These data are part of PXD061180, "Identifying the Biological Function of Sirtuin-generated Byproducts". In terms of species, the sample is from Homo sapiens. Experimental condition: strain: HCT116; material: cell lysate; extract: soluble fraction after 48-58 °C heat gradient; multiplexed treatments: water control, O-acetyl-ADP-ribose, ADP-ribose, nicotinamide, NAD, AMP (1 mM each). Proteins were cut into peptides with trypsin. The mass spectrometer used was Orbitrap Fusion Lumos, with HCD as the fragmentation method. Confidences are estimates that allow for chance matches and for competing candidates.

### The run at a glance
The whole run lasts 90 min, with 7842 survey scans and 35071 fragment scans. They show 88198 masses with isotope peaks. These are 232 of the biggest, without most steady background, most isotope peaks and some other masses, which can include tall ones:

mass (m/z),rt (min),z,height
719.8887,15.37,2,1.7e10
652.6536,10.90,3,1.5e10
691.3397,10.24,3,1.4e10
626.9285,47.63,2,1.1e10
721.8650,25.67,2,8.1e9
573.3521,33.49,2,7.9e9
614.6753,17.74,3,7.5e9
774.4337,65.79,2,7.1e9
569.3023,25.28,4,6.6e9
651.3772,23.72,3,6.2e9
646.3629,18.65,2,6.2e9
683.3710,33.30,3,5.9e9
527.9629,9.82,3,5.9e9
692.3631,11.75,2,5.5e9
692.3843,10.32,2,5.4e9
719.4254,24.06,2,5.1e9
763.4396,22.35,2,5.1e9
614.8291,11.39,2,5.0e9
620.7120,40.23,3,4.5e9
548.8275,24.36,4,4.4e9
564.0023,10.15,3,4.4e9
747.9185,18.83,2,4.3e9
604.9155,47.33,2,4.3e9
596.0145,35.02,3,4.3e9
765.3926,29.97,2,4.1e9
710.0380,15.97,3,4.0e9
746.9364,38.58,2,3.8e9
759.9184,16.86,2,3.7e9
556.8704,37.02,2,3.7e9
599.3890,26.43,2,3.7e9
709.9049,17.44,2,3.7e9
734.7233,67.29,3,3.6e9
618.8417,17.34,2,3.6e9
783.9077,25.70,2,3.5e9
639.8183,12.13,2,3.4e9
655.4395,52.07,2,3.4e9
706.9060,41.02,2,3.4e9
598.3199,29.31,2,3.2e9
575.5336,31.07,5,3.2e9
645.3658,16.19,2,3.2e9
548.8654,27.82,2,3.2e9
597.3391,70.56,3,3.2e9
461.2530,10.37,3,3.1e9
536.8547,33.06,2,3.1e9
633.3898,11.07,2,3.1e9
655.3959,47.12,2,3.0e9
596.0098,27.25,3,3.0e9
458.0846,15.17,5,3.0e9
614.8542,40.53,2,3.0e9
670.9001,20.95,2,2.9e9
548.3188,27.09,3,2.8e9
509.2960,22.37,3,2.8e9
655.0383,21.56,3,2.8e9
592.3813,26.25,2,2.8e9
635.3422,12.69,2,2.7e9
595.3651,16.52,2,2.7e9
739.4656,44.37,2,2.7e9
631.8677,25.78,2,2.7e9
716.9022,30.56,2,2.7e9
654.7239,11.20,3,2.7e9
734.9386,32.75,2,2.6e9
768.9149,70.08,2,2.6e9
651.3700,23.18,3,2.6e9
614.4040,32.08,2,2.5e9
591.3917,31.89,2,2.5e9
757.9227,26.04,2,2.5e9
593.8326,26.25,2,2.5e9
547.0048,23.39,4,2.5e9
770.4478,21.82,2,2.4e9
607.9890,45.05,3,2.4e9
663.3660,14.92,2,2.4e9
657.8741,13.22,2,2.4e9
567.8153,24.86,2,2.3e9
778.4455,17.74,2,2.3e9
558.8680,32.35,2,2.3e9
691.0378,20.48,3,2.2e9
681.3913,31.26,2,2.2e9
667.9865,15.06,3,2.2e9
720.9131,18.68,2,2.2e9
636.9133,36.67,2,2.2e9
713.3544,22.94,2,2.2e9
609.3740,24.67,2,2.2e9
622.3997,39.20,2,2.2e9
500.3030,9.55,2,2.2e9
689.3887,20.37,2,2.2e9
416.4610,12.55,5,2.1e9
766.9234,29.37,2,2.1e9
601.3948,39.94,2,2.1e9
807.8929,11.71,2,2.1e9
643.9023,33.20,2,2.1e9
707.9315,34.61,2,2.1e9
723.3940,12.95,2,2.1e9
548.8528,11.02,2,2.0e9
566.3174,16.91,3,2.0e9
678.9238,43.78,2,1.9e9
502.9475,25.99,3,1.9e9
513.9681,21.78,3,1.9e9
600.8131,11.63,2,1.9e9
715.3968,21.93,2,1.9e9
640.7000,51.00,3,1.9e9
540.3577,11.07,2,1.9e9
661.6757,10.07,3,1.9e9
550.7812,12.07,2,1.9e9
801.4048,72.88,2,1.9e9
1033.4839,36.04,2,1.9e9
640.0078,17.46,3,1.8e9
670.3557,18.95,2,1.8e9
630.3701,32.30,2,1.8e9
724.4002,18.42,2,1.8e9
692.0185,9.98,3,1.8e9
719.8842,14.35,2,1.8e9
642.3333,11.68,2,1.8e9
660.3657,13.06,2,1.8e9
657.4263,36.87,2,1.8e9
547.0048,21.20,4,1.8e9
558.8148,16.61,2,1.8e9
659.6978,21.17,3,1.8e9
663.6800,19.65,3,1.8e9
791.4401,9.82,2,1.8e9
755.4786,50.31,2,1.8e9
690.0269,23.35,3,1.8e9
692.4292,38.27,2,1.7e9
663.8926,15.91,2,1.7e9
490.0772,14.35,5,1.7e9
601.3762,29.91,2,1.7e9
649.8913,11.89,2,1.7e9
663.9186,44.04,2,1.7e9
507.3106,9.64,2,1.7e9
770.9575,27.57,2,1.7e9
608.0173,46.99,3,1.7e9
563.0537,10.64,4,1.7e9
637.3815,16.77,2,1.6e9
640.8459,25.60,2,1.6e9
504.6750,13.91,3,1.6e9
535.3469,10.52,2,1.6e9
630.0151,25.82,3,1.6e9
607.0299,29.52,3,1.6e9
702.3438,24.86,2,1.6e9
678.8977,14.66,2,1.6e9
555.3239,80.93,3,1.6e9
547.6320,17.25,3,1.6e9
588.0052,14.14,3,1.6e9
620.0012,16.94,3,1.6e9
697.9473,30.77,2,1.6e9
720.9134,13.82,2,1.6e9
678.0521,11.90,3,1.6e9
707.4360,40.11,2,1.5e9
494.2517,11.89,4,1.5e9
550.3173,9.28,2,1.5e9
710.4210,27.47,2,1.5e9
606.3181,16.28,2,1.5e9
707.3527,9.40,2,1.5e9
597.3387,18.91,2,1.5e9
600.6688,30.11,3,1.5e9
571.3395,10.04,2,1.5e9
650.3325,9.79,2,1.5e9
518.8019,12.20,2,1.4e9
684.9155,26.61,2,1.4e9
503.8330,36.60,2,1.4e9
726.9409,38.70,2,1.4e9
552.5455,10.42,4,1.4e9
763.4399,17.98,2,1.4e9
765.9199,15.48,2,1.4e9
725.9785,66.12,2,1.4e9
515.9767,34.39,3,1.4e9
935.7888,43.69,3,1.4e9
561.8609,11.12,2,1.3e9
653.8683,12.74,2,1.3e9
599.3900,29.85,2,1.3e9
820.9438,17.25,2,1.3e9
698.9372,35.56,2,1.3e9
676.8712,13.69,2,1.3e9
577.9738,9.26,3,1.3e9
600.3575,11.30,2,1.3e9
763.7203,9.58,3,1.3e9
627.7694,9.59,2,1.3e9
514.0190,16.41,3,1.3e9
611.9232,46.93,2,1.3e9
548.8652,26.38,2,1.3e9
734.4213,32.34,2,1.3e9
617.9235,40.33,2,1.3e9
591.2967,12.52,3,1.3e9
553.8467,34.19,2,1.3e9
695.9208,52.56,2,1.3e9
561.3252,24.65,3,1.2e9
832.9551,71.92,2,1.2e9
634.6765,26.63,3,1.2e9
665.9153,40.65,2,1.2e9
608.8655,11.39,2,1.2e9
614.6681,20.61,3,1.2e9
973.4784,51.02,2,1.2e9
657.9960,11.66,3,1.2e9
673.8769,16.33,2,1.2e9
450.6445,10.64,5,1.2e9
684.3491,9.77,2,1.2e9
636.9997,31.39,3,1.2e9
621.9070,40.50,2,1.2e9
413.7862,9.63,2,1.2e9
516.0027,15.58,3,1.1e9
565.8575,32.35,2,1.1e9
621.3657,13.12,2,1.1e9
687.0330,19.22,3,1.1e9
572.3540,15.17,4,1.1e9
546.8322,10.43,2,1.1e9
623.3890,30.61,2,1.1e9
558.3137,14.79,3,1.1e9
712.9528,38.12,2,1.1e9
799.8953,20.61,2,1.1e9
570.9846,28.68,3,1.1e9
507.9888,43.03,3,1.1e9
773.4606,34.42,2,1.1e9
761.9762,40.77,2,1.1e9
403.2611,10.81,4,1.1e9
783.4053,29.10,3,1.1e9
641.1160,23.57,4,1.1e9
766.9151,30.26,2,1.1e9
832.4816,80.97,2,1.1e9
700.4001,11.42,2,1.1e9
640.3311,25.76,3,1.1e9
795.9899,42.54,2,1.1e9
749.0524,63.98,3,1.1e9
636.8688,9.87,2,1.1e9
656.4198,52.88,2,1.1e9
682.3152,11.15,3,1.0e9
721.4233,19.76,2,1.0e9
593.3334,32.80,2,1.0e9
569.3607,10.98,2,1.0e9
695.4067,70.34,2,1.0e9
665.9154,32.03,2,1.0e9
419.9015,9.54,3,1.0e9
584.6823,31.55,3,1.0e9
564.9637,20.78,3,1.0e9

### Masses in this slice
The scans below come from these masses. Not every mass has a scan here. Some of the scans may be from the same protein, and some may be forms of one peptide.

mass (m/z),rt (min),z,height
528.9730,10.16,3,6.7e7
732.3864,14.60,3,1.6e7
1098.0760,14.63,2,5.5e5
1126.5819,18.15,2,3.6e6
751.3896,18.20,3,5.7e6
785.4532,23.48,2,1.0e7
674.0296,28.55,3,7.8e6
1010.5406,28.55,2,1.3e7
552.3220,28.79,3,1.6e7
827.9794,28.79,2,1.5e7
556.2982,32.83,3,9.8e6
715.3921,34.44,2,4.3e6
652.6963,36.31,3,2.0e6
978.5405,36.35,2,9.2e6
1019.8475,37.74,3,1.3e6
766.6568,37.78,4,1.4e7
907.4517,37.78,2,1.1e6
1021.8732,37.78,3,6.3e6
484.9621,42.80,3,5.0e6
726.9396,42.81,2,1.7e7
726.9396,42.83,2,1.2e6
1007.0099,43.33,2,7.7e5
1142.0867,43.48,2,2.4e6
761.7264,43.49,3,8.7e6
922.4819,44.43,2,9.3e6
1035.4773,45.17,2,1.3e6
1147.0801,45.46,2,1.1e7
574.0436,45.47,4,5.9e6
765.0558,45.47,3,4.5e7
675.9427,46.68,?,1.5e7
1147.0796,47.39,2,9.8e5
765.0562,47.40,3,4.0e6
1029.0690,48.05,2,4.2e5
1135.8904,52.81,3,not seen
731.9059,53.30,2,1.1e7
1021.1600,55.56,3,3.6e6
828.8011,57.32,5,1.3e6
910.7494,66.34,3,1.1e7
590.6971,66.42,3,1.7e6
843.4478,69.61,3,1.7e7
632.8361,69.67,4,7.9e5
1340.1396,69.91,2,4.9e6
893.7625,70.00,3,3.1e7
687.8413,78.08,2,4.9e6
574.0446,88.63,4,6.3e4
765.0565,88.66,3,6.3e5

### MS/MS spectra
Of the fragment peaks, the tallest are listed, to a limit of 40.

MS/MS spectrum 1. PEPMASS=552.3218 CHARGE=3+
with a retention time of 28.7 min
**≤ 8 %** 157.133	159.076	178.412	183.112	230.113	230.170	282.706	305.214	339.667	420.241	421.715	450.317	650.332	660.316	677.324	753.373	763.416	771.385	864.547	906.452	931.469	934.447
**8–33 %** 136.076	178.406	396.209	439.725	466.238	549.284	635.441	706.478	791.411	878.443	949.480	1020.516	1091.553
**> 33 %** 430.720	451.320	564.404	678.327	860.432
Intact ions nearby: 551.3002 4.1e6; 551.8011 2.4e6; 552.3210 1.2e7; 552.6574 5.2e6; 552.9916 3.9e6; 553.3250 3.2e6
Identified fragments: y1 (451.320), b3 (678.327), y2 (564.404), b5-H2O (860.432), y3 (635.441), b4 (791.411), b2 (549.284), y4 (706.478), b5 (878.443), b6 (949.480), b7 (1020.516), b8 (1091.553), b1 (420.241), a3 (650.332), tag ion (305.214), b3-H2O (660.316), SAA internal (230.113), b6-H2O (931.469), y2++ (282.706), a4 (763.416), SA internal (159.076), y6 (864.547)
Plausible peptides: {"[TMTpro]-DEEISAAAIK[TMTpro]": 0.99}
From: Rho-associated protein kinase 2 (ROCK2, O75116)

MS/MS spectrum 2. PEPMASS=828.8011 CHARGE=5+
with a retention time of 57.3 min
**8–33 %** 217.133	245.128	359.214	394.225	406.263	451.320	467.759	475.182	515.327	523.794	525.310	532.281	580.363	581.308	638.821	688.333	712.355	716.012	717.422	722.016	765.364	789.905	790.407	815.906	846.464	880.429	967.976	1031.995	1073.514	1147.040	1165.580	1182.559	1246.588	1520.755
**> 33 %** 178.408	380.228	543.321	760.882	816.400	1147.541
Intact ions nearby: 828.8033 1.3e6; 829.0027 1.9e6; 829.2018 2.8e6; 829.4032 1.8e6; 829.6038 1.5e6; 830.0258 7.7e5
Identified fragments: y10++ (760.882), b2 (543.321), b16++ isotope (1147.541), y11-NH3++ (816.400), y3 (717.422), y2 (580.363), y1 (451.320), b6++ (532.281), b16++ (1147.040), b4++ (394.225), PF-CO internal (217.133), b14++ (1031.995), b1 (406.263), b17++ (1182.559), y4 (846.464), y3++ (359.214), PFFEPF internal (765.364), y6++ (523.794), PF internal (245.128), b14+++ (688.333), y8++ (638.821), a2 (515.327), b10++ isotope (790.407), y9++ (712.355), y12-NH3++ (880.429), y7++ (581.308), y10 (1520.755), b10++ (789.905), b15+++ (722.016), y11-H2O++ (815.906), b18++ (1246.588), b5++ (467.759), PFDD internal (475.182), b2-H2O (525.310), b15-H2O++ (1073.514)
Plausible peptides: {"[TMTpro]-THPFFEPFRDPEEETEAQQPFDDSLEHEK[TMTpro]": 0.99}
From: Mitogen-activated protein kinase 13 (MAPK13, O15264)

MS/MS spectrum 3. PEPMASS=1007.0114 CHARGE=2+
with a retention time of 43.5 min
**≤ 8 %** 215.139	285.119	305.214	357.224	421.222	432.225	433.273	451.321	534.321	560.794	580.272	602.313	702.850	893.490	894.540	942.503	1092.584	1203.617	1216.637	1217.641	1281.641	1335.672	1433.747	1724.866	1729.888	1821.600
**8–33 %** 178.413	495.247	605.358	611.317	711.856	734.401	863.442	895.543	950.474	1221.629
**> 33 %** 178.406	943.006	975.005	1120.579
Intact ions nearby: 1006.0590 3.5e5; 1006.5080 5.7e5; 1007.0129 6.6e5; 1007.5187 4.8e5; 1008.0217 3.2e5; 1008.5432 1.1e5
Identified fragments: b8 (1120.579), b5 (863.442), b9 (1221.629), b6 (950.474), b4 (734.401), b3 (605.358), b1 (433.273), b10 (1335.672), tag ion (305.214), b2 (534.321), a8 (1092.584), b9-H2O (1203.617)
Plausible peptides: {"[TMTpro]-QTAEESGITNSASSTLL": 0.90}
From: Cell division cycle 5-like protein (CDC5L, Q99459)

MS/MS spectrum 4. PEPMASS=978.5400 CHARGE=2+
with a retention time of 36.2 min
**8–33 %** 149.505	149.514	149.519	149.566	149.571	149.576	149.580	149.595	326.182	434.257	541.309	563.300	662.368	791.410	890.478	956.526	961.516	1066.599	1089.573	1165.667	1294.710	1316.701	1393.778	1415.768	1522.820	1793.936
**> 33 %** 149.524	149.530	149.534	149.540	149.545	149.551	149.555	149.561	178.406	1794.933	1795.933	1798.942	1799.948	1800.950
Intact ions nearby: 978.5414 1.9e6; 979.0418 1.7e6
Identified fragments: y5 (541.309), y14 (1522.820), b4 (791.410), y10 (1066.599), y12 (1294.710), y11 (1165.667), y13 (1393.778), b5 (890.478), b1 (434.257), b2 (563.300), b6 (961.516), b7 (1089.573), b3 (662.368), b9 (1316.701), b10 (1415.768), y3-NH3 (326.182)
Plausible peptides: {"[TMTpro]-EEVEVAQVQVPTPAR": 0.99}
From: tRNA (guanine(27)-N(2))-dimethyltransferase (TRMT1L, Q7Z2T5)

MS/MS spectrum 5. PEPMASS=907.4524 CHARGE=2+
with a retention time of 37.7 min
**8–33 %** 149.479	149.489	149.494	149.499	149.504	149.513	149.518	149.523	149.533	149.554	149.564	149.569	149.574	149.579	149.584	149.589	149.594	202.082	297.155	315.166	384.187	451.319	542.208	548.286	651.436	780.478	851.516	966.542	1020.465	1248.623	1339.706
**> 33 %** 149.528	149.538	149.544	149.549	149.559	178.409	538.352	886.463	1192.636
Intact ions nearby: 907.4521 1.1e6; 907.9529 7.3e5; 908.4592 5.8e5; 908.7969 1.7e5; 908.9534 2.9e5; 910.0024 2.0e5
Identified fragments: y8 (1192.636), y2 (538.352), b3 (315.166), y3 (651.436), y5 (851.516), y1 (451.319), y9 (1339.706), y6 (966.542), y4 (780.478), b2 (202.082), PEDAE internal (542.208), b3-H2O (297.155)
Plausible peptides: {"NSLC[Carbamidomethyl]FPEDAEISK[TMTpro]": 0.99}
From: Rho-associated protein kinase 2 (ROCK2, O75116)

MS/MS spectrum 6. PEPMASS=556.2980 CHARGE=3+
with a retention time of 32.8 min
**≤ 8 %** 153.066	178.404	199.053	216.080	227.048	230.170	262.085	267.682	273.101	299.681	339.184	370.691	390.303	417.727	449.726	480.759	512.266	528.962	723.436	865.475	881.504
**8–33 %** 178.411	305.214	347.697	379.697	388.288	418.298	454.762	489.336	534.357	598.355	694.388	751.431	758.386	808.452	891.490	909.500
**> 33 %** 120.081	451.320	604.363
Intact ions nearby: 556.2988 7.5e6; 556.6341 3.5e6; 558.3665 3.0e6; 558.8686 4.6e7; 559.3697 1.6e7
Identified fragments: b3 (604.363), y1 (451.320), imm. F (120.081), b5 (808.452), y2-CH4SO (534.357), y2 (598.355), b4 (751.431), b1 (418.298), y3++ (379.697), y3-CH4SO (694.388), b2 (489.336), b6-H2O (891.490), tag ion (305.214), y3 (758.386), y3-CH4SO++ (347.697), b6 (909.500), y2-CH4SO++ (267.682), a4 (723.436), y5-H2O++ (449.726), a1 (390.303), a6 (881.504), TC[Carbamidomethyl] internal (262.085), y2++ (299.681)
Plausible peptides: {"[TMTpro]-LADFGTC[Carbamidomethyl]M[Oxidation]K[TMTpro]": 0.99}
From: Rho-associated protein kinase 2 (ROCK2, O75116) (or a close relative)

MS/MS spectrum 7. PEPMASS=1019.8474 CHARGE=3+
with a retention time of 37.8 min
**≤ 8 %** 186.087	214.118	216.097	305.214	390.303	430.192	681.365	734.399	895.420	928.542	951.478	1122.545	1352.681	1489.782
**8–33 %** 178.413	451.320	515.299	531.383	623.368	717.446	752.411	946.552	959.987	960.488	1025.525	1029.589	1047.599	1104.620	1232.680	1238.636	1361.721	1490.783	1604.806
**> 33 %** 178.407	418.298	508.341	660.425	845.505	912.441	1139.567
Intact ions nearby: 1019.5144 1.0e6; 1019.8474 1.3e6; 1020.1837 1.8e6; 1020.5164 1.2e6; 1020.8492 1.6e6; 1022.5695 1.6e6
Identified fragments: y5 (912.441), y2 (508.341), y7 (1139.567), b5 (845.505), b3 (660.425), b1 (418.298), b6 (946.552), y3 (623.368), b9 (1232.680), y4 (752.411), b7 (1047.599), y6 (1025.525), b2 (531.383), b10 (1361.721), y1 (451.320), b7-H2O (1029.589), b8 (1104.620), b4 (717.446), y8 (1238.636), b12 (1604.806), b11 isotope (1490.783), a1 (390.303), y7-NH3 (1122.545), tag ion (305.214), y4-H2O (734.399), b11 (1489.782), y9 (1352.681), b6-H2O (928.542), NV internal (214.118), y5-NH3 (895.420), GQ internal (186.087), DTNV internal (430.192), TN internal (216.097)
Plausible peptides: {"[TMTpro]-ILEGQTTGQEQDTNVNIC[Carbamidomethyl]EDGK[TMTpro]": 0.99}
From: Isoform 3 of Ligand-dependent corepressor (LCOR, Q96JN0-3)

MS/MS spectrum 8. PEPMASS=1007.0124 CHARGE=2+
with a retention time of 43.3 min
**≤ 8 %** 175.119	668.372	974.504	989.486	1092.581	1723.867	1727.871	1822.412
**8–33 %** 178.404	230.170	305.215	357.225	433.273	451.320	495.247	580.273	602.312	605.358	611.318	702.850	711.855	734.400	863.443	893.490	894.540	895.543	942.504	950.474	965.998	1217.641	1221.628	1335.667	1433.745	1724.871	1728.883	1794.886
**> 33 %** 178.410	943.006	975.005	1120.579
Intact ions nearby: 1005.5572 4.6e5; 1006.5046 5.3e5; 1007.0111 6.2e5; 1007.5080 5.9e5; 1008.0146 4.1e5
Same precursor as scan 3 and at about the same time. Recurring here: that scan's b1, b3, b4, b5, b6, b8, b9 and b10.
Identified fragments: b8 (1120.579), b5 (863.443), b9 (1221.628), b4 (734.400), b6 (950.474), tag ion (305.215), b1 (433.273), b3 (605.358), b10 (1335.667), b7-H2O (989.486), a8 (1092.581)
Plausible peptides: {"[TMTpro]-QTAEESGITNSASSTLL": 0.90}
From: Cell division cycle 5-like protein (CDC5L, Q99459)

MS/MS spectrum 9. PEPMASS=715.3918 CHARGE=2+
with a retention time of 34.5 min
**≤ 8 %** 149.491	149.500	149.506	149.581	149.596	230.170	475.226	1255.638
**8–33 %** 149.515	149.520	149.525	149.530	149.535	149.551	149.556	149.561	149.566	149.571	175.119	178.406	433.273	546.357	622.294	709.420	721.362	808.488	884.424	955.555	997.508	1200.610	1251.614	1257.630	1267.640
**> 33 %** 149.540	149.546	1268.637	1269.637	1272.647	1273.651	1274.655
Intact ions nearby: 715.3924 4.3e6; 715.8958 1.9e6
Identified fragments: y9 (997.508), b3 (709.420), b1 (433.273), y1 (175.119), b4 (808.488), b2 (546.357), y8 (884.424), y6 (622.294), y7 (721.362), b5 (955.555), y5 (475.226)
Plausible peptides: {"[TMTpro]-QLYVFGGGER": 0.99}
From: Rab9 effector protein with kelch motifs (RABEPK, Q7Z6M1)

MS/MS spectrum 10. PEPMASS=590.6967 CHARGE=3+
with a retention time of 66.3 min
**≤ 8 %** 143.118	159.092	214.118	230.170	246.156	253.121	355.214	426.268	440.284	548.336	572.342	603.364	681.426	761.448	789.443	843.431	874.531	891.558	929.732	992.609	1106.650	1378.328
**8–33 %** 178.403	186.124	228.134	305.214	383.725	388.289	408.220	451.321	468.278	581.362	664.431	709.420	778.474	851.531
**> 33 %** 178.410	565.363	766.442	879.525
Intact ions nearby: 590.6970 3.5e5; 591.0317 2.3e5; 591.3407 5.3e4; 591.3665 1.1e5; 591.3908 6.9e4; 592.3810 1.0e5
Identified fragments: b4 (766.442), y2 (565.363), b5 (879.525), y1 (451.321), b1 (468.278), b3 (709.420), b2 (581.362), y4 (778.474), y3 (664.431), LN internal (228.134), tag ion (305.214), a5 (851.531), NV-CO internal (186.124), b6 (992.609), y2-NH3 (548.336), y4-NH3 (761.448), a1 (440.284), y5-NH3 (874.531), y5 (891.558), b7 (1106.650), a3 (681.426), NV internal (214.118)
Plausible peptides: {"[TMTpro]-YIQGILNVNK[TMTpro]": 0.99}
From: DIS3-like exonuclease 1 (DIS3L, Q8TF46)

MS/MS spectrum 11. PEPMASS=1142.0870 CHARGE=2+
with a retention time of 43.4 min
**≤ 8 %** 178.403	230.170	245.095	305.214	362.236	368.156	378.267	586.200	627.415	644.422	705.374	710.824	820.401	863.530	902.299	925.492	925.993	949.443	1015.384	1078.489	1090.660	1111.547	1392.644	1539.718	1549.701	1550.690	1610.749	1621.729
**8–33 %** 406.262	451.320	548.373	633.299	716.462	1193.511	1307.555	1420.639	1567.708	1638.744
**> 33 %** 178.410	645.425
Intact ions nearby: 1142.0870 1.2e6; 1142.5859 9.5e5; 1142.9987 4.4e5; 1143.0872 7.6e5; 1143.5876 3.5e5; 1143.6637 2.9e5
Identified fragments: y3 (645.425), b1 (406.262), y1 (451.320), b12 (1638.744), y2 (548.373), b11 (1567.708), b10 (1420.639), y4 (716.462), b9 (1307.555), b8 (1193.511), b5 (820.401), b4 (705.374), tag ion (305.214), a10 (1392.644), b7 (1078.489), b6 (949.443), a11 (1539.718), y5 (863.530), a1 (378.267), b11-NH3 (1550.690), a12 (1610.749), b11-H2O (1549.701), y3-H2O (627.415), y7 (1090.660), b12-NH3 (1621.729)
Plausible peptides: {"[TMTpro]-TPSDDEEDNLFAPPK[TMTpro]": 0.99}
From: WASH complex subunit 2A (WASHC2A, Q641Q2) (or a close relative)

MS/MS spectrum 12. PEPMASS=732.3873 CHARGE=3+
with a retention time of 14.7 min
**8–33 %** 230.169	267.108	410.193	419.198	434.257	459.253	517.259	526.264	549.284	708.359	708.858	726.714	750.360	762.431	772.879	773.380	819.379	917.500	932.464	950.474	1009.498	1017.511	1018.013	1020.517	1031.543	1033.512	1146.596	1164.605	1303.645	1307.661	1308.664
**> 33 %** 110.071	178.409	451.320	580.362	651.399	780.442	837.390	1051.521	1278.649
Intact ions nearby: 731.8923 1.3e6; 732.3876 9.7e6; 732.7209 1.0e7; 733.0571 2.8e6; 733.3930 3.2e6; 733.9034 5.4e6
Identified fragments: y3 (651.399), y4 (780.442), imm. H (110.071), y1 (451.320), b5 (837.390), b9 (1278.649), y2 (580.362), b7 (1051.521), y5 (917.500), y5++ (459.253), b6 (950.474), b2 (549.284), y6 (1031.543), b7-H2O (1033.512), precursor-NH3+++ (726.714), b4 (750.360), b11++ isotope (773.380), b8 (1164.605), b11++ (772.879), b5-H2O (819.379), b10++ isotope (708.858), b1 (434.257), y4-H2O (762.431), b10++ (708.359), b8-H2O (1146.596), HE internal (267.108), b6-H2O (932.464)
Plausible peptides: {"[TMTpro]-EDSNSLTLNHEAEK[TMTpro]": 0.99}
From: Rab9 effector protein with kelch motifs (RABEPK, Q7Z6M1)

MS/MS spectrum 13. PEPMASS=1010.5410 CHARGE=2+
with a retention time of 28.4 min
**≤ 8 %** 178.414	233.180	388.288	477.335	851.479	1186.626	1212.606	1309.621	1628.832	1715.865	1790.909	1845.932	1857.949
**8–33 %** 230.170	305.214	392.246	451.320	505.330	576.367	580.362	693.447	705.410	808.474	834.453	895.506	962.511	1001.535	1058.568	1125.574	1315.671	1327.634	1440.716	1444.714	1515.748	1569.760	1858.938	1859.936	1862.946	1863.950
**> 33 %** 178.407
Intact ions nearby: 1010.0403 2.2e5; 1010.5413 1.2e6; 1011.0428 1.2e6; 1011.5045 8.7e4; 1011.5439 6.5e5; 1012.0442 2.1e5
Identified fragments: b9 (1327.634), y3 (693.447), y1 (451.320), b5 (834.453), b6 (962.511), b4 (705.410), b1 (392.246), y5 (895.506), b3 (576.367), b7 (1125.574), y2 (580.362), b11 (1569.760), b2 (505.330), y6 (1058.568), tag ion (305.214), precursor-H2O++ (1001.535), y10 (1515.748), y8 (1315.671), y9 (1444.714), b10 (1440.716), y4 (808.474), y7 (1186.626), y11 (1628.832), b8 (1212.606), b9-H2O (1309.621), a2 (477.335)
Plausible peptides: {"[TMTpro]-SIAEEQYSDLEK[TMTpro]": 0.99}
From: Rho-associated protein kinase 2 (ROCK2, O75116)

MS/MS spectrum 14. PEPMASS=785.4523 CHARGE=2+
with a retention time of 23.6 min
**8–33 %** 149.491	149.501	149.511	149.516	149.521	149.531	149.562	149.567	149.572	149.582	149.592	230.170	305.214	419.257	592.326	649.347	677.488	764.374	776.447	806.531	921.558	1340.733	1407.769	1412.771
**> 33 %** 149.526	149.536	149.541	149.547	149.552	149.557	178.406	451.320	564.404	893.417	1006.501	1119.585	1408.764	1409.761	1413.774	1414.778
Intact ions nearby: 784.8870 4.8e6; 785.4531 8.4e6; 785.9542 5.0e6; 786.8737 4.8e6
Identified fragments: y1 (451.320), b6 (1006.501), b5 (893.417), b7 (1119.585), y2 (564.404), b4 (764.374), y4 (806.531), b1 (419.257), y3 (677.488), tag ion (305.214), b3 (649.347), y5 (921.558), precursor-H2O++ (776.447)
Plausible peptides: {"[TMTpro]-NTEDEILK[TMTpro]": 0.99}
From: Cell division cycle 5-like protein (CDC5L, Q99459)

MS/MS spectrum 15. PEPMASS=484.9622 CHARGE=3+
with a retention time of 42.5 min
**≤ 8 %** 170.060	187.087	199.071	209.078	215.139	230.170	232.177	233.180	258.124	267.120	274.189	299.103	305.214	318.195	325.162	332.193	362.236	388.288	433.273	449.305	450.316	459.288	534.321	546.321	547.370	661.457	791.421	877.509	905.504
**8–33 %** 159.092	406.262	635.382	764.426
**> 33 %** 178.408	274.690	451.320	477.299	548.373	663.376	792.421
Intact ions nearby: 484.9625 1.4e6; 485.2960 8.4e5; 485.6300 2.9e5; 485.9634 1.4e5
Identified fragments: y2 (548.373), b4 (792.421), y2++ (274.690), y1 (451.320), b2 (477.299), b3 (663.376), b1 (406.262), imm. W (159.092), a4 (764.426), a3 (635.382), tag ion (305.214), b5 (905.504), b2-H2O (459.288), y3 (661.457), a2 (449.305), a5 (877.509), AW internal (258.124)
Plausible peptides: {"[TMTpro]-TAWELPK[TMTpro]": 0.99}
From: Mitogen-activated protein kinase 13 (MAPK13, O15264)

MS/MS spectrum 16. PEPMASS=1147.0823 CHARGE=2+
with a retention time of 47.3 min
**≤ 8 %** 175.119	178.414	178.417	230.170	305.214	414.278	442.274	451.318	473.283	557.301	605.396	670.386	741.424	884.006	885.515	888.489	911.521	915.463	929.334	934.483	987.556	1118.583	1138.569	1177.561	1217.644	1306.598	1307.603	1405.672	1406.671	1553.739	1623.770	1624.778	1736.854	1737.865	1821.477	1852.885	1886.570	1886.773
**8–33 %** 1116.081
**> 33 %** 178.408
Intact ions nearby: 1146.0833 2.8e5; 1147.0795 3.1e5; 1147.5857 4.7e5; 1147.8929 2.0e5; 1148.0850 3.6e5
Identified fragments: b2 (557.301), y9 (915.463), y16 isotope (1737.865), tag ion (305.214), b3 (670.386), b5 (888.489), b4 (741.424), y11 (1177.561), y15 (1623.770), y12 isotope (1307.603), precursor-NH3++ (1138.569), b1 (442.274), y13 isotope (1406.671), y16 (1736.854), y1 (175.119), a1 (414.278), y12 (1306.598), b6 (987.556), y13 (1405.672)
Plausible peptides: {"[TMTpro]-HDIAFVEFDNEVQAGAAR": 0.99}
From: U1 small nuclear ribonucleoprotein A (SNRPA, P09012)

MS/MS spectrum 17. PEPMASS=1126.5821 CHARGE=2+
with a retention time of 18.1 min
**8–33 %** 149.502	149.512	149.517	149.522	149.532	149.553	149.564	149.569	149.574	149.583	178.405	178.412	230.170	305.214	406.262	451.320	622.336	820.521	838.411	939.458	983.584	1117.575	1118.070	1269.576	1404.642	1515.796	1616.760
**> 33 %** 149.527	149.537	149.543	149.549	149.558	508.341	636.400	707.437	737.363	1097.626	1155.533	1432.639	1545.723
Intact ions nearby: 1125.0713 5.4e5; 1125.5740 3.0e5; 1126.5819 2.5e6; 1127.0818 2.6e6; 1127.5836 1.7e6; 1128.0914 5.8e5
Identified fragments: y4 (707.437), y2 (508.341), b10 (1432.639), b8 (1155.533), b4 (737.363), y3 (636.400), b11 (1545.723), y7 (1097.626), b9 (1269.576), precursor-NH3++ (1118.070), b3 (622.336), y5 (820.521), y1 (451.320), b12 (1616.760), b1 (406.262), b5 (838.411), a10 (1404.642), y6 (983.584), y11 (1515.796), precursor-H2O++ (1117.575), tag ion (305.214), b6 (939.458)
Plausible peptides: {"[TMTpro]-TTDDTTTDNYIAQGK[TMTpro]": 0.99}
From: tRNA (guanine(27)-N(2))-dimethyltransferase (TRMT1L, Q7Z2T5)

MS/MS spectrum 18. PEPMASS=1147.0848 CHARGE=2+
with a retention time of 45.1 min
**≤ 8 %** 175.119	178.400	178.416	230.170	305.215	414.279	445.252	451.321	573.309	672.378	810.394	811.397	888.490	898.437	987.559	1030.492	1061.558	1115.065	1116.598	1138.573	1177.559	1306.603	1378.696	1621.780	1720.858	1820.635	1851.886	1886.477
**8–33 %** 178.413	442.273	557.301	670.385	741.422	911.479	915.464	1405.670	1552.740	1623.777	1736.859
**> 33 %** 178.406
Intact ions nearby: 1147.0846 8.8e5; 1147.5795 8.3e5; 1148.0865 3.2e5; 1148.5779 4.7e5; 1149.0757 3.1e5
Same precursor as scan 16, but 2 min earlier. Shared peaks include that scan's b6, y1, y9, y11, y12, y13, y15 and y16.
Identified fragments: y9 (915.464), b2 (557.301), y15 (1623.777), y16 (1736.859), b3 (670.385), b1 (442.273), y14 (1552.740), y13 (1405.670), b4 (741.422), y17 (1851.886), a1 (414.279), b5 (888.490), y12 (1306.603), y11 (1177.559), b6 (987.559), b9 (1378.696), precursor-NH3++ (1138.573), b7 (1116.598), y7 (672.378), y1 (175.119), b11 (1621.780), y10 (1030.492), y9-NH3 (898.437), b11++ (811.397), tag ion (305.215), y5 (445.252), y6 (573.309), b12 (1720.858)
Plausible peptides: {"[TMTpro]-HDIAFVEFDNEVQAGAAR": 0.99}
From: U1 small nuclear ribonucleoprotein A (SNRPA, P09012)

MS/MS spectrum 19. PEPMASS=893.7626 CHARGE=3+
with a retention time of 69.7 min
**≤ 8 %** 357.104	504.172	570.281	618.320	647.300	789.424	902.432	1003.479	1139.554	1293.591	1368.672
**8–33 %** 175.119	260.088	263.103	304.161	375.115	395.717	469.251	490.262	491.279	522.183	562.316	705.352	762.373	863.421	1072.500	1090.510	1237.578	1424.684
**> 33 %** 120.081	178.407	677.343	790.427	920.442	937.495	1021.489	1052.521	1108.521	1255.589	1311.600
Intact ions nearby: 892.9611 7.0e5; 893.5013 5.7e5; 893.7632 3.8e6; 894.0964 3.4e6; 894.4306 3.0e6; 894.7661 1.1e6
Identified fragments: b5 (790.427), b10 (1311.600), y12 (1255.589), b4 (677.343), y11 (1108.521), y9 (920.442), b6 (937.495), y10 (1021.489), imm. F (120.081), b7 (1052.521), y7 (762.373), DSGD internal (375.115), y8 (863.421), y1 (175.119), b11 (1424.684), y12-H2O (1237.578), DSG internal (260.088), y4 (490.262), b3 (562.316), y11-H2O (1090.510), FD internal (263.103), y2 (304.161), y6 (705.352), b2 (491.279), y13 (1368.672), b8 (1139.554), y9-H2O (902.432), y5 (618.320), y10-H2O (1003.479), b10-H2O (1293.591)
Plausible peptides: {"[TMTpro]-GEADLFDSGDIFSTGTGSQSVER": 0.99}
From: WASH complex subunit 2A (WASHC2A, Q641Q2) (or a close relative)

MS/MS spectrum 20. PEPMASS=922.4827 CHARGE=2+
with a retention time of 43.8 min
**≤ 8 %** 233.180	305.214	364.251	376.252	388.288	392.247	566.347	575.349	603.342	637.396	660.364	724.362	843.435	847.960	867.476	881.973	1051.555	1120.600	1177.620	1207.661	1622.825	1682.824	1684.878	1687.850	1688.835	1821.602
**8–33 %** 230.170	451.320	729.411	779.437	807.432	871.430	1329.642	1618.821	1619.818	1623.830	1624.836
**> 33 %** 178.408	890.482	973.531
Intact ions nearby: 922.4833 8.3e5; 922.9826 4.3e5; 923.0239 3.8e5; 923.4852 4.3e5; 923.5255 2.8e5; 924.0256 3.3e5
Identified fragments: precursor-CH4SO++ (890.482), y5 (973.531), y1 (451.320), b5-CH4SO (807.432), b5 (871.430), b9-CH4SO (1329.642), y3 (729.411), tag ion (305.214), b4-CH4SO (660.364), y7 (1177.620), b4 (724.362), b1 (392.247), y2 (566.347), a5 (843.435), b3-CH4SO (603.342), y6 (1120.600), b7-CH4SO (1051.555), a1 (364.251)
Plausible peptides: {"[TMTpro]-SM[Oxidation]QGFPFYDK[TMTpro]": 0.99}
From: U1 small nuclear ribonucleoprotein A (SNRPA, P09012)

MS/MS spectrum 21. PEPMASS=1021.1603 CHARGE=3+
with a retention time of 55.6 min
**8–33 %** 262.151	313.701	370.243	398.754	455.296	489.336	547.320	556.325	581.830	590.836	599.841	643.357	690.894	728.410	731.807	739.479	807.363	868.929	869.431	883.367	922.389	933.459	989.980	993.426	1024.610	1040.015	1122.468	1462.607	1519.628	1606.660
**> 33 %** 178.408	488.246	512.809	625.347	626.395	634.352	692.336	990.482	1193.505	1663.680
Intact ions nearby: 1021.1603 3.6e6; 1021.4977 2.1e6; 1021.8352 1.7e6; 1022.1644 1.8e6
Identified fragments: y6 (692.336), b10-H2O++ (634.352), y17 (1663.680), b7++ (512.809), y11 (1193.505), b3 (626.395), y4 (488.246), y14 (1462.607), y9 (993.426), y15 (1519.628), b5++ (398.754), b3++ (313.701), y7 (807.363), b8++ (556.325), b9-H2O++ (590.836), b2 (489.336), y2 (262.151), y10 (1122.468), b4 (739.479), b11-H2O++ (690.894), b10++ (643.357), y16 (1606.660), y8 (922.389), b8-H2O++ (547.320), b7 (1024.610), b6++ (455.296), b9++ (599.841), b4++ (370.243), b12++ (728.410), y14++ (731.807)
Plausible peptides: {"[TMTpro]-ALHIGLDSSSIGSGPGDAEADDGFPESR": 0.99}
From: Rho-associated protein kinase 2 (ROCK2, O75116)

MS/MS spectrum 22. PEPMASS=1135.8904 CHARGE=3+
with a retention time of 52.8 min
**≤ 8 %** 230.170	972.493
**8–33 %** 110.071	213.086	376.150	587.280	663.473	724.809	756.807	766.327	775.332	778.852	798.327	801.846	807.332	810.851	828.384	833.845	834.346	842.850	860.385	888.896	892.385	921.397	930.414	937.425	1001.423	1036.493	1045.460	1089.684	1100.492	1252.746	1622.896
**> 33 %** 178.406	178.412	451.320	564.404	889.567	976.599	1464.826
Identified fragments: y5 (889.567), y6 (976.599), y1 (451.320), y10 (1464.826), y2 (564.404), b12++ (842.850), y3 (663.473), b13++ (892.385), y7 (1089.684), y12 (1622.896), b11++ (807.332), b7-CH4SO (1036.493), y8 (1252.746), PDY internal (376.150), b7 (1100.492), b12-H2O++ isotope (834.346), imm. H (110.071), b10++ (756.807), b11-H2O++ (798.327), b6-CH4SO (937.425), b12-H2O++ (833.845), b6 (1001.423), PD internal (213.086)
Plausible peptides: {"[TMTpro]-M[Oxidation]DETGM[Oxidation]VHC[Carbamidomethyl]DTAVGTPDYISPEVLK[TMTpro]": 0.99}
From: Rho-associated protein kinase 2 (ROCK2, O75116)

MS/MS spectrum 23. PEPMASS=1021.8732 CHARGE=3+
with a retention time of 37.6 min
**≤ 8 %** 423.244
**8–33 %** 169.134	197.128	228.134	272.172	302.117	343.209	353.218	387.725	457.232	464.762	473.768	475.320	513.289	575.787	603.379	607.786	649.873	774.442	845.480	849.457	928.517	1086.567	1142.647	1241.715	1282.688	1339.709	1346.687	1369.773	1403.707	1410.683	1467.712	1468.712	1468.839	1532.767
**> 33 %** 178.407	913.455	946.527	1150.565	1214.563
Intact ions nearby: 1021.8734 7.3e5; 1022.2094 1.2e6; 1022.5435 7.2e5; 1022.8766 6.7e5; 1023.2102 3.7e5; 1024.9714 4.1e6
Identified fragments: b8 (946.527), y8 (913.455), y11-CH4SO (1150.565), y11 (1214.563), y8-CH4SO (849.457), b7 (845.480), y11++ (607.786), b10 (1142.647), y8++ (457.232), PV-CO internal (169.134), b11 (1241.715), PGM[Oxidation] internal (302.117), y14-CH4SO (1403.707), b8-H2O (928.517), y11-CH4SO++ (575.787), y13-CH4SO (1346.687), b3 (603.379), b13 (1369.773), y2 (272.172), b2 (475.320), y13 (1410.683), PV internal (197.128), PVVG internal (353.218), y14 isotope (1468.712), b14 (1468.839), y14 (1467.712), b6 (774.442), VQ internal (228.134), y3 (343.209)
Plausible peptides: {"[TMTpro]-AVQGGGATPVVGAVQGPVPGM[Oxidation]PPM[Oxidation]TQAPR": 0.99}
From: U1 small nuclear ribonucleoprotein A (SNRPA, P09012)

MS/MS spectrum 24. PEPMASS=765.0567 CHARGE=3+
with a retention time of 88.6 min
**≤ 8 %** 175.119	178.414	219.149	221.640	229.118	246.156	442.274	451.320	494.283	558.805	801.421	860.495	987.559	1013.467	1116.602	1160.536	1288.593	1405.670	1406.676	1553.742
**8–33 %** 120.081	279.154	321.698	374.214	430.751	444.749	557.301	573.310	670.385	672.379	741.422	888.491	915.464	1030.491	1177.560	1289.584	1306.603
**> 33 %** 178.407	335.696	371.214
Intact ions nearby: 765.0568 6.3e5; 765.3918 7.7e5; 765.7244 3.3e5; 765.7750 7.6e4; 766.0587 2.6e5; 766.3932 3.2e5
The same neutral mass as scan 16, at another charge, but 41 min later. Recurring here: that scan's b4, b5, b6, y1, y9, y11, y12 and y13.
Identified fragments: b4++ (371.214), b3++ (335.696), b4 (741.422), b5++ (444.749), b2 (557.301), b2++ (279.154), imm. F (120.081), y12 (1306.603), y9 (915.464), y7 (672.379), y10 (1030.491), y11 (1177.560), b5 (888.491), y6 (573.310), b3 (670.385), y4 (374.214), y12-NH3 (1289.584), y8 (801.421), b6 (987.559), b7 (1116.602), b7++ (558.805), y1 (175.119), y13 isotope (1406.676), b1++ (221.640), y13 (1405.670), b1 (442.274), b6++ (494.283), y12-H2O (1288.593), y10-NH3 (1013.467), DI internal (229.118), y2 (246.156), y11-NH3 (1160.536), a5 (860.495)
Plausible peptides: {"[TMTpro]-HDIAFVEFDNEVQAGAAR": 0.99}
From: U1 small nuclear ribonucleoprotein A (SNRPA, P09012)

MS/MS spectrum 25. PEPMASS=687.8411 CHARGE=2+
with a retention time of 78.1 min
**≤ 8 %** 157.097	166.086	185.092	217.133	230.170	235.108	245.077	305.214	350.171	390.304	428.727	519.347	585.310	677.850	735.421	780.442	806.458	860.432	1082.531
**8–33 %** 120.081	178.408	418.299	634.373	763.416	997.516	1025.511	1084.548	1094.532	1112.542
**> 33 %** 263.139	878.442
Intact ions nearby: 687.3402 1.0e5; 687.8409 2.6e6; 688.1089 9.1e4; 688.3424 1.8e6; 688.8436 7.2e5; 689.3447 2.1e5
Identified fragments: y2 (263.139), b5 (878.442), b6 (1025.511), imm. F (120.081), b7 (1112.542), b3 (634.373), b1 (418.299), b7-H2O (1094.532), a6 (997.516), a7 (1084.548), b4 (763.416), y3 (350.171), b2 (519.347), SP-CO internal (157.097), SP internal (185.092), a1 (390.304), tag ion (305.214), y1 (166.086), b5-H2O (860.432), FS internal (235.108), a4 (735.421), DE internal (245.077)
Plausible peptides: {"[TMTpro]-LTDEDFSPF": 0.99}
From: WASH complex subunit 2A (WASHC2A, Q641Q2) (or a close relative)

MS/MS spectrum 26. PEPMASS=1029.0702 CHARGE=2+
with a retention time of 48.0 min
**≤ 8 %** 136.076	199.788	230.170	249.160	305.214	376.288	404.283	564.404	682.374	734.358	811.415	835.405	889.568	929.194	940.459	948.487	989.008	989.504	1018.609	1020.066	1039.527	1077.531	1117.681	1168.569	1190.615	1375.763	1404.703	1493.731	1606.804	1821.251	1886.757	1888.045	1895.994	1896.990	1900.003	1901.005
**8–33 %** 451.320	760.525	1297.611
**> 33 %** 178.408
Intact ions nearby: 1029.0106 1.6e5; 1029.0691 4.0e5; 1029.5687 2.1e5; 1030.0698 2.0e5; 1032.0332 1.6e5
Identified fragments: y4 (760.525), b8 (1297.611), y1 (451.320), b5 (940.459), b1 (404.283), b6 (1039.527), y2 (564.404), b7 (1168.569), b3 (682.374), b10 (1493.731), a1 (376.288), y7 (1117.681), tag ion (305.214), y9 (1375.763), y5 (889.568), b4 (811.415), imm. Y (136.076), precursor-H2O++ (1020.066), b11 (1606.804), y6 (1018.609)
Plausible peptides: {"[TMTpro]-VYDEEVEEPVLK[TMTpro]": 0.99}
From: WASH complex subunit 2A (WASHC2A, Q641Q2) (or a close relative)

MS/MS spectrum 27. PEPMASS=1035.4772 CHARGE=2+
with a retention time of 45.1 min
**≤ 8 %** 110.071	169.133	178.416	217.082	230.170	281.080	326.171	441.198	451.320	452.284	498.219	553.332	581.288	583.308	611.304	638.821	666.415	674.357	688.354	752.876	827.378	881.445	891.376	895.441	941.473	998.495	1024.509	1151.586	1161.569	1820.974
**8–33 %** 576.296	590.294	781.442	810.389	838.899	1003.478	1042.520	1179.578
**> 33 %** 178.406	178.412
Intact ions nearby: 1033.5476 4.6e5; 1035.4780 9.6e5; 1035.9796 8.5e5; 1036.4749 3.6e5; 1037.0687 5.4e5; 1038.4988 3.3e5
Identified fragments: b6 (1042.520), b7 (1179.578), b12++ (838.899), b7++ (590.294), b4 (781.442), b11++ (810.389), precursor-CH4SO++ (1003.478), imm. H (110.071), y8 (891.376), a7 (1151.586), y2 (281.080), b9++ (688.354), b6-H2O (1024.509), b5 (941.473), b10++ (752.876), PVED internal (441.198), b13++ (895.441), y8-CH4SO (827.378), PVEDG internal (498.219), b1 (452.284), PVE internal (326.171), b8++ (638.821), b7-H2O (1161.569), b2 (553.332), b7-H2O++ (581.288), PVEDGI internal (611.304), b3 (666.415), y2-CH4SO (217.082)
Plausible peptides: {"[TMTpro]-FTLDC[Carbamidomethyl]THPVEDGIM[Oxidation]D": 0.99}
From: Large ribosomal subunit protein eL22 (RPL22, P35268)

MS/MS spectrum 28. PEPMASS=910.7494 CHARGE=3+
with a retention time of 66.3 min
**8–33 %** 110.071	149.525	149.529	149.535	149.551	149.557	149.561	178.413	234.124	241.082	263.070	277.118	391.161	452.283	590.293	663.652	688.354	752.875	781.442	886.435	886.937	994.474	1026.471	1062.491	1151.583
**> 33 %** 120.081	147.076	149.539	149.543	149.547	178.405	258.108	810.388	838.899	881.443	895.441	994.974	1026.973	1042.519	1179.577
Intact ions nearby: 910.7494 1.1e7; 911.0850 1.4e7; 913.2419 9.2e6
Against scan 27, the neutral mass is about 660.29 Da heavier. Recurring here: scan 27's b6, b7, b7++, b9++, b10++, b11++, b12++ and b13++.
Identified fragments: b12++ (838.899), b13++ (895.441), y2-H2O (258.108), b15++ isotope (1026.973), b7 (1179.577), y1 (147.076), b6 (1042.519), imm. F (120.081), b11++ (810.388), M[Oxidation]D internal (263.070), b4 (781.442), b10++ (752.875), b9++ (688.354), b15++ (1026.471), b7++ (590.293), b13-H2O++ isotope (886.937), imm. H (110.071), FE internal (277.118), a7 (1151.583), b1 (452.283), NFE internal (391.161), b13-H2O++ (886.435)
Plausible peptides: {"[TMTpro]-FTLDC[Carbamidomethyl]THPVEDGIM[Oxidation]DAANFEQ": 0.99}
From: Large ribosomal subunit protein eL22 (RPL22, P35268)

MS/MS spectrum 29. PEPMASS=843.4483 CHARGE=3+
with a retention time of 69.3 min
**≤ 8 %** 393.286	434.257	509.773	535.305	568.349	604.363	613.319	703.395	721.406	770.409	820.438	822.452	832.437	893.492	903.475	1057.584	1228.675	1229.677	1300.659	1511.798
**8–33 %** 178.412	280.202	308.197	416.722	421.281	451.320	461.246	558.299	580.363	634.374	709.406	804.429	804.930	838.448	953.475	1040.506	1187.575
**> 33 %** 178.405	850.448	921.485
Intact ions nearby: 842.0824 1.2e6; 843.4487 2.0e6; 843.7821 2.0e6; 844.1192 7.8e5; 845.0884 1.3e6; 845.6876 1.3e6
Identified fragments: b6 (921.485), b5 (850.448), y1 (451.320), PPL internal (308.197), y2 (580.363), y6 (1040.506), y11++ isotope (804.930), y7 (1187.575), y3 (709.406), b3 (634.374), PPLL internal (421.281), y11++ (804.429), y5 (953.475), y4 (838.448), b4 (721.406), b2 (535.305), b6-H2O (903.475), b1 (434.257), b5-H2O (832.437), b4-H2O (703.395), a6 (893.492), b9 isotope (1229.677), y8 (1300.659), b9 (1228.675), PPLLF internal (568.349), y4-H2O (820.438), a5 (822.452)
Plausible peptides: {"[TMTpro]-ETVSEAPPLLFSDEEEK[TMTpro]": 0.99}
From: WASH complex subunit 2A (WASHC2A, Q641Q2) (or a close relative)

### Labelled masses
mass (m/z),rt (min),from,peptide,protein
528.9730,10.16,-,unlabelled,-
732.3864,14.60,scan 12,[TMTpro]-EDSNSLTLNHEAEK[TMTpro],RABEPK
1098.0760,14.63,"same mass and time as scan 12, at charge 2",[TMTpro]-EDSNSLTLNHEAEK[TMTpro],RABEPK
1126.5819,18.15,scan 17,[TMTpro]-TTDDTTTDNYIAQGK[TMTpro],TRMT1L
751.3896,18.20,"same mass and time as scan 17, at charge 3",[TMTpro]-TTDDTTTDNYIAQGK[TMTpro],TRMT1L
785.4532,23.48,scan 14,[TMTpro]-NTEDEILK[TMTpro],CDC5L
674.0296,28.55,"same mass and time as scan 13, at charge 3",[TMTpro]-SIAEEQYSDLEK[TMTpro],ROCK2
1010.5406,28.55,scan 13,[TMTpro]-SIAEEQYSDLEK[TMTpro],ROCK2
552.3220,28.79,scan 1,[TMTpro]-DEEISAAAIK[TMTpro],ROCK2
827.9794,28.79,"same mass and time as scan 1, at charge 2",[TMTpro]-DEEISAAAIK[TMTpro],ROCK2
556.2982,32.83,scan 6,[TMTpro]-LADFGTC[Carbamidomethyl]M[Oxidation]K[TMTpro],ROCK2 (or a close relative)
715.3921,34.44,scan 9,[TMTpro]-QLYVFGGGER,RABEPK
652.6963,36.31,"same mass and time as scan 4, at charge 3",[TMTpro]-EEVEVAQVQVPTPAR,TRMT1L
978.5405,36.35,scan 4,[TMTpro]-EEVEVAQVQVPTPAR,TRMT1L
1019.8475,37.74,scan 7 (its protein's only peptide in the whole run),[TMTpro]-ILEGQTTGQEQDTNVNIC[Carbamidomethyl]EDGK[TMTpro],LCOR (rests on one peptide)
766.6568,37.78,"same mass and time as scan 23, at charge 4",[TMTpro]-AVQGGGATPVVGAVQGPVPGM[Oxidation]PPM[Oxidation]TQAPR,SNRPA
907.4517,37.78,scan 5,NSLC[Carbamidomethyl]FPEDAEISK[TMTpro],ROCK2
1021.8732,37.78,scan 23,[TMTpro]-AVQGGGATPVVGAVQGPVPGM[Oxidation]PPM[Oxidation]TQAPR,SNRPA
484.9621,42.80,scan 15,[TMTpro]-TAWELPK[TMTpro],MAPK13
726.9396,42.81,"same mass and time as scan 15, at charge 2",[TMTpro]-TAWELPK[TMTpro],MAPK13
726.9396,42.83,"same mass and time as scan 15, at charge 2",[TMTpro]-TAWELPK[TMTpro],MAPK13
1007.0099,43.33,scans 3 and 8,[TMTpro]-QTAEESGITNSASSTLL,CDC5L
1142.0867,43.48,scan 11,[TMTpro]-TPSDDEEDNLFAPPK[TMTpro],WASHC2A (or a close relative)
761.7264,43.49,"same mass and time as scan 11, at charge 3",[TMTpro]-TPSDDEEDNLFAPPK[TMTpro],WASHC2A (or a close relative)
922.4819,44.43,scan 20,[TMTpro]-SM[Oxidation]QGFPFYDK[TMTpro],SNRPA
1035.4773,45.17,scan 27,[TMTpro]-FTLDC[Carbamidomethyl]THPVEDGIM[Oxidation]D,RPL22
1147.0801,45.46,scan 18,[TMTpro]-HDIAFVEFDNEVQAGAAR,SNRPA
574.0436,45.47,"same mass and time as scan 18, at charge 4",[TMTpro]-HDIAFVEFDNEVQAGAAR,SNRPA
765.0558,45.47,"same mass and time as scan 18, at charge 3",[TMTpro]-HDIAFVEFDNEVQAGAAR,SNRPA
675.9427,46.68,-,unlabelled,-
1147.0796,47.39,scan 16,[TMTpro]-HDIAFVEFDNEVQAGAAR,SNRPA
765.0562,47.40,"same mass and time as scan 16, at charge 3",[TMTpro]-HDIAFVEFDNEVQAGAAR,SNRPA
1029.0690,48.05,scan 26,[TMTpro]-VYDEEVEEPVLK[TMTpro],WASHC2A (or a close relative)
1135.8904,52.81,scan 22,[TMTpro]-M[Oxidation]DETGM[Oxidation]VHC[Carbamidomethyl]DTAVGTPDYISPEVLK[TMTpro],ROCK2
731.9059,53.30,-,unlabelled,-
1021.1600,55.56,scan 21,[TMTpro]-ALHIGLDSSSIGSGPGDAEADDGFPESR,ROCK2
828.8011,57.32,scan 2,[TMTpro]-THPFFEPFRDPEEETEAQQPFDDSLEHEK[TMTpro],MAPK13
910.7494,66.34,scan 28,[TMTpro]-FTLDC[Carbamidomethyl]THPVEDGIM[Oxidation]DAANFEQ,RPL22
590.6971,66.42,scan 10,[TMTpro]-YIQGILNVNK[TMTpro],DIS3L
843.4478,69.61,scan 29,[TMTpro]-ETVSEAPPLLFSDEEEK[TMTpro],WASHC2A (or a close relative)
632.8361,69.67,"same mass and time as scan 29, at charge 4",[TMTpro]-ETVSEAPPLLFSDEEEK[TMTpro],WASHC2A (or a close relative)
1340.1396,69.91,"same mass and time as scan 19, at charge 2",[TMTpro]-GEADLFDSGDIFSTGTGSQSVER,WASHC2A (or a close relative)
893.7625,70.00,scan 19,[TMTpro]-GEADLFDSGDIFSTGTGSQSVER,WASHC2A (or a close relative)
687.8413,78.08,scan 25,[TMTpro]-LTDEDFSPF,WASHC2A (or a close relative)
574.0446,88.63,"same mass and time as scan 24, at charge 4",[TMTpro]-HDIAFVEFDNEVQAGAAR,SNRPA
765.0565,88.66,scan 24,[TMTpro]-HDIAFVEFDNEVQAGAAR,SNRPA

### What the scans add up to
- Scans 1, 5, 6, 13, 21 and 22: 6 peptides of Rho-associated protein kinase 2 (ROCK2, O75116). These scans cover residues 230-263, 311-323, 930-941, 1008-1017 and 1125-1152 of its 1388 residues. 1 of the peptides could also come from a close relative.
- Scans 2 and 15: 2 peptides of Mitogen-activated protein kinase 13 (MAPK13, O15264). These scans cover residues 17-23 and 304-332 of its 365 residues.
- Scans 3, 8 and 14: 2 peptides of Cell division cycle 5-like protein (CDC5L, Q99459). These scans cover residues 13-20 and 322-338 of its 802 residues.
- Scans 4 and 17: 2 peptides of tRNA (guanine(27)-N(2))-dimethyltransferase (TRMT1L, Q7Z2T5). These scans cover residues 15-29 and 595-609 of its 733 residues.
- Scans 9 and 12: 2 peptides of Rab9 effector protein with kelch motifs (RABEPK, Q7Z6M1). These scans cover residues 151-160 and 312-325 of its 372 residues.
- Scans 11, 19, 25, 26 and 29: 5 peptides of WASH complex subunit 2A (WASHC2A, Q641Q2). These scans cover residues 99-110, 331-354, 717-733 and 1125-1147 of its 1341 residues. Each could also come from a close relative.
- Scans 16, 18, 20, 23 and 24: 3 peptides of U1 small nuclear ribonucleoprotein A (SNRPA, P09012). These scans cover residues 71-80, 124-152 and 244-261 of its 282 residues.
- Scans 27 and 28: 2 peptides of Large ribosomal subunit protein eL22 (RPL22, P35268). These scans cover residues 21-41 of its 128 residues.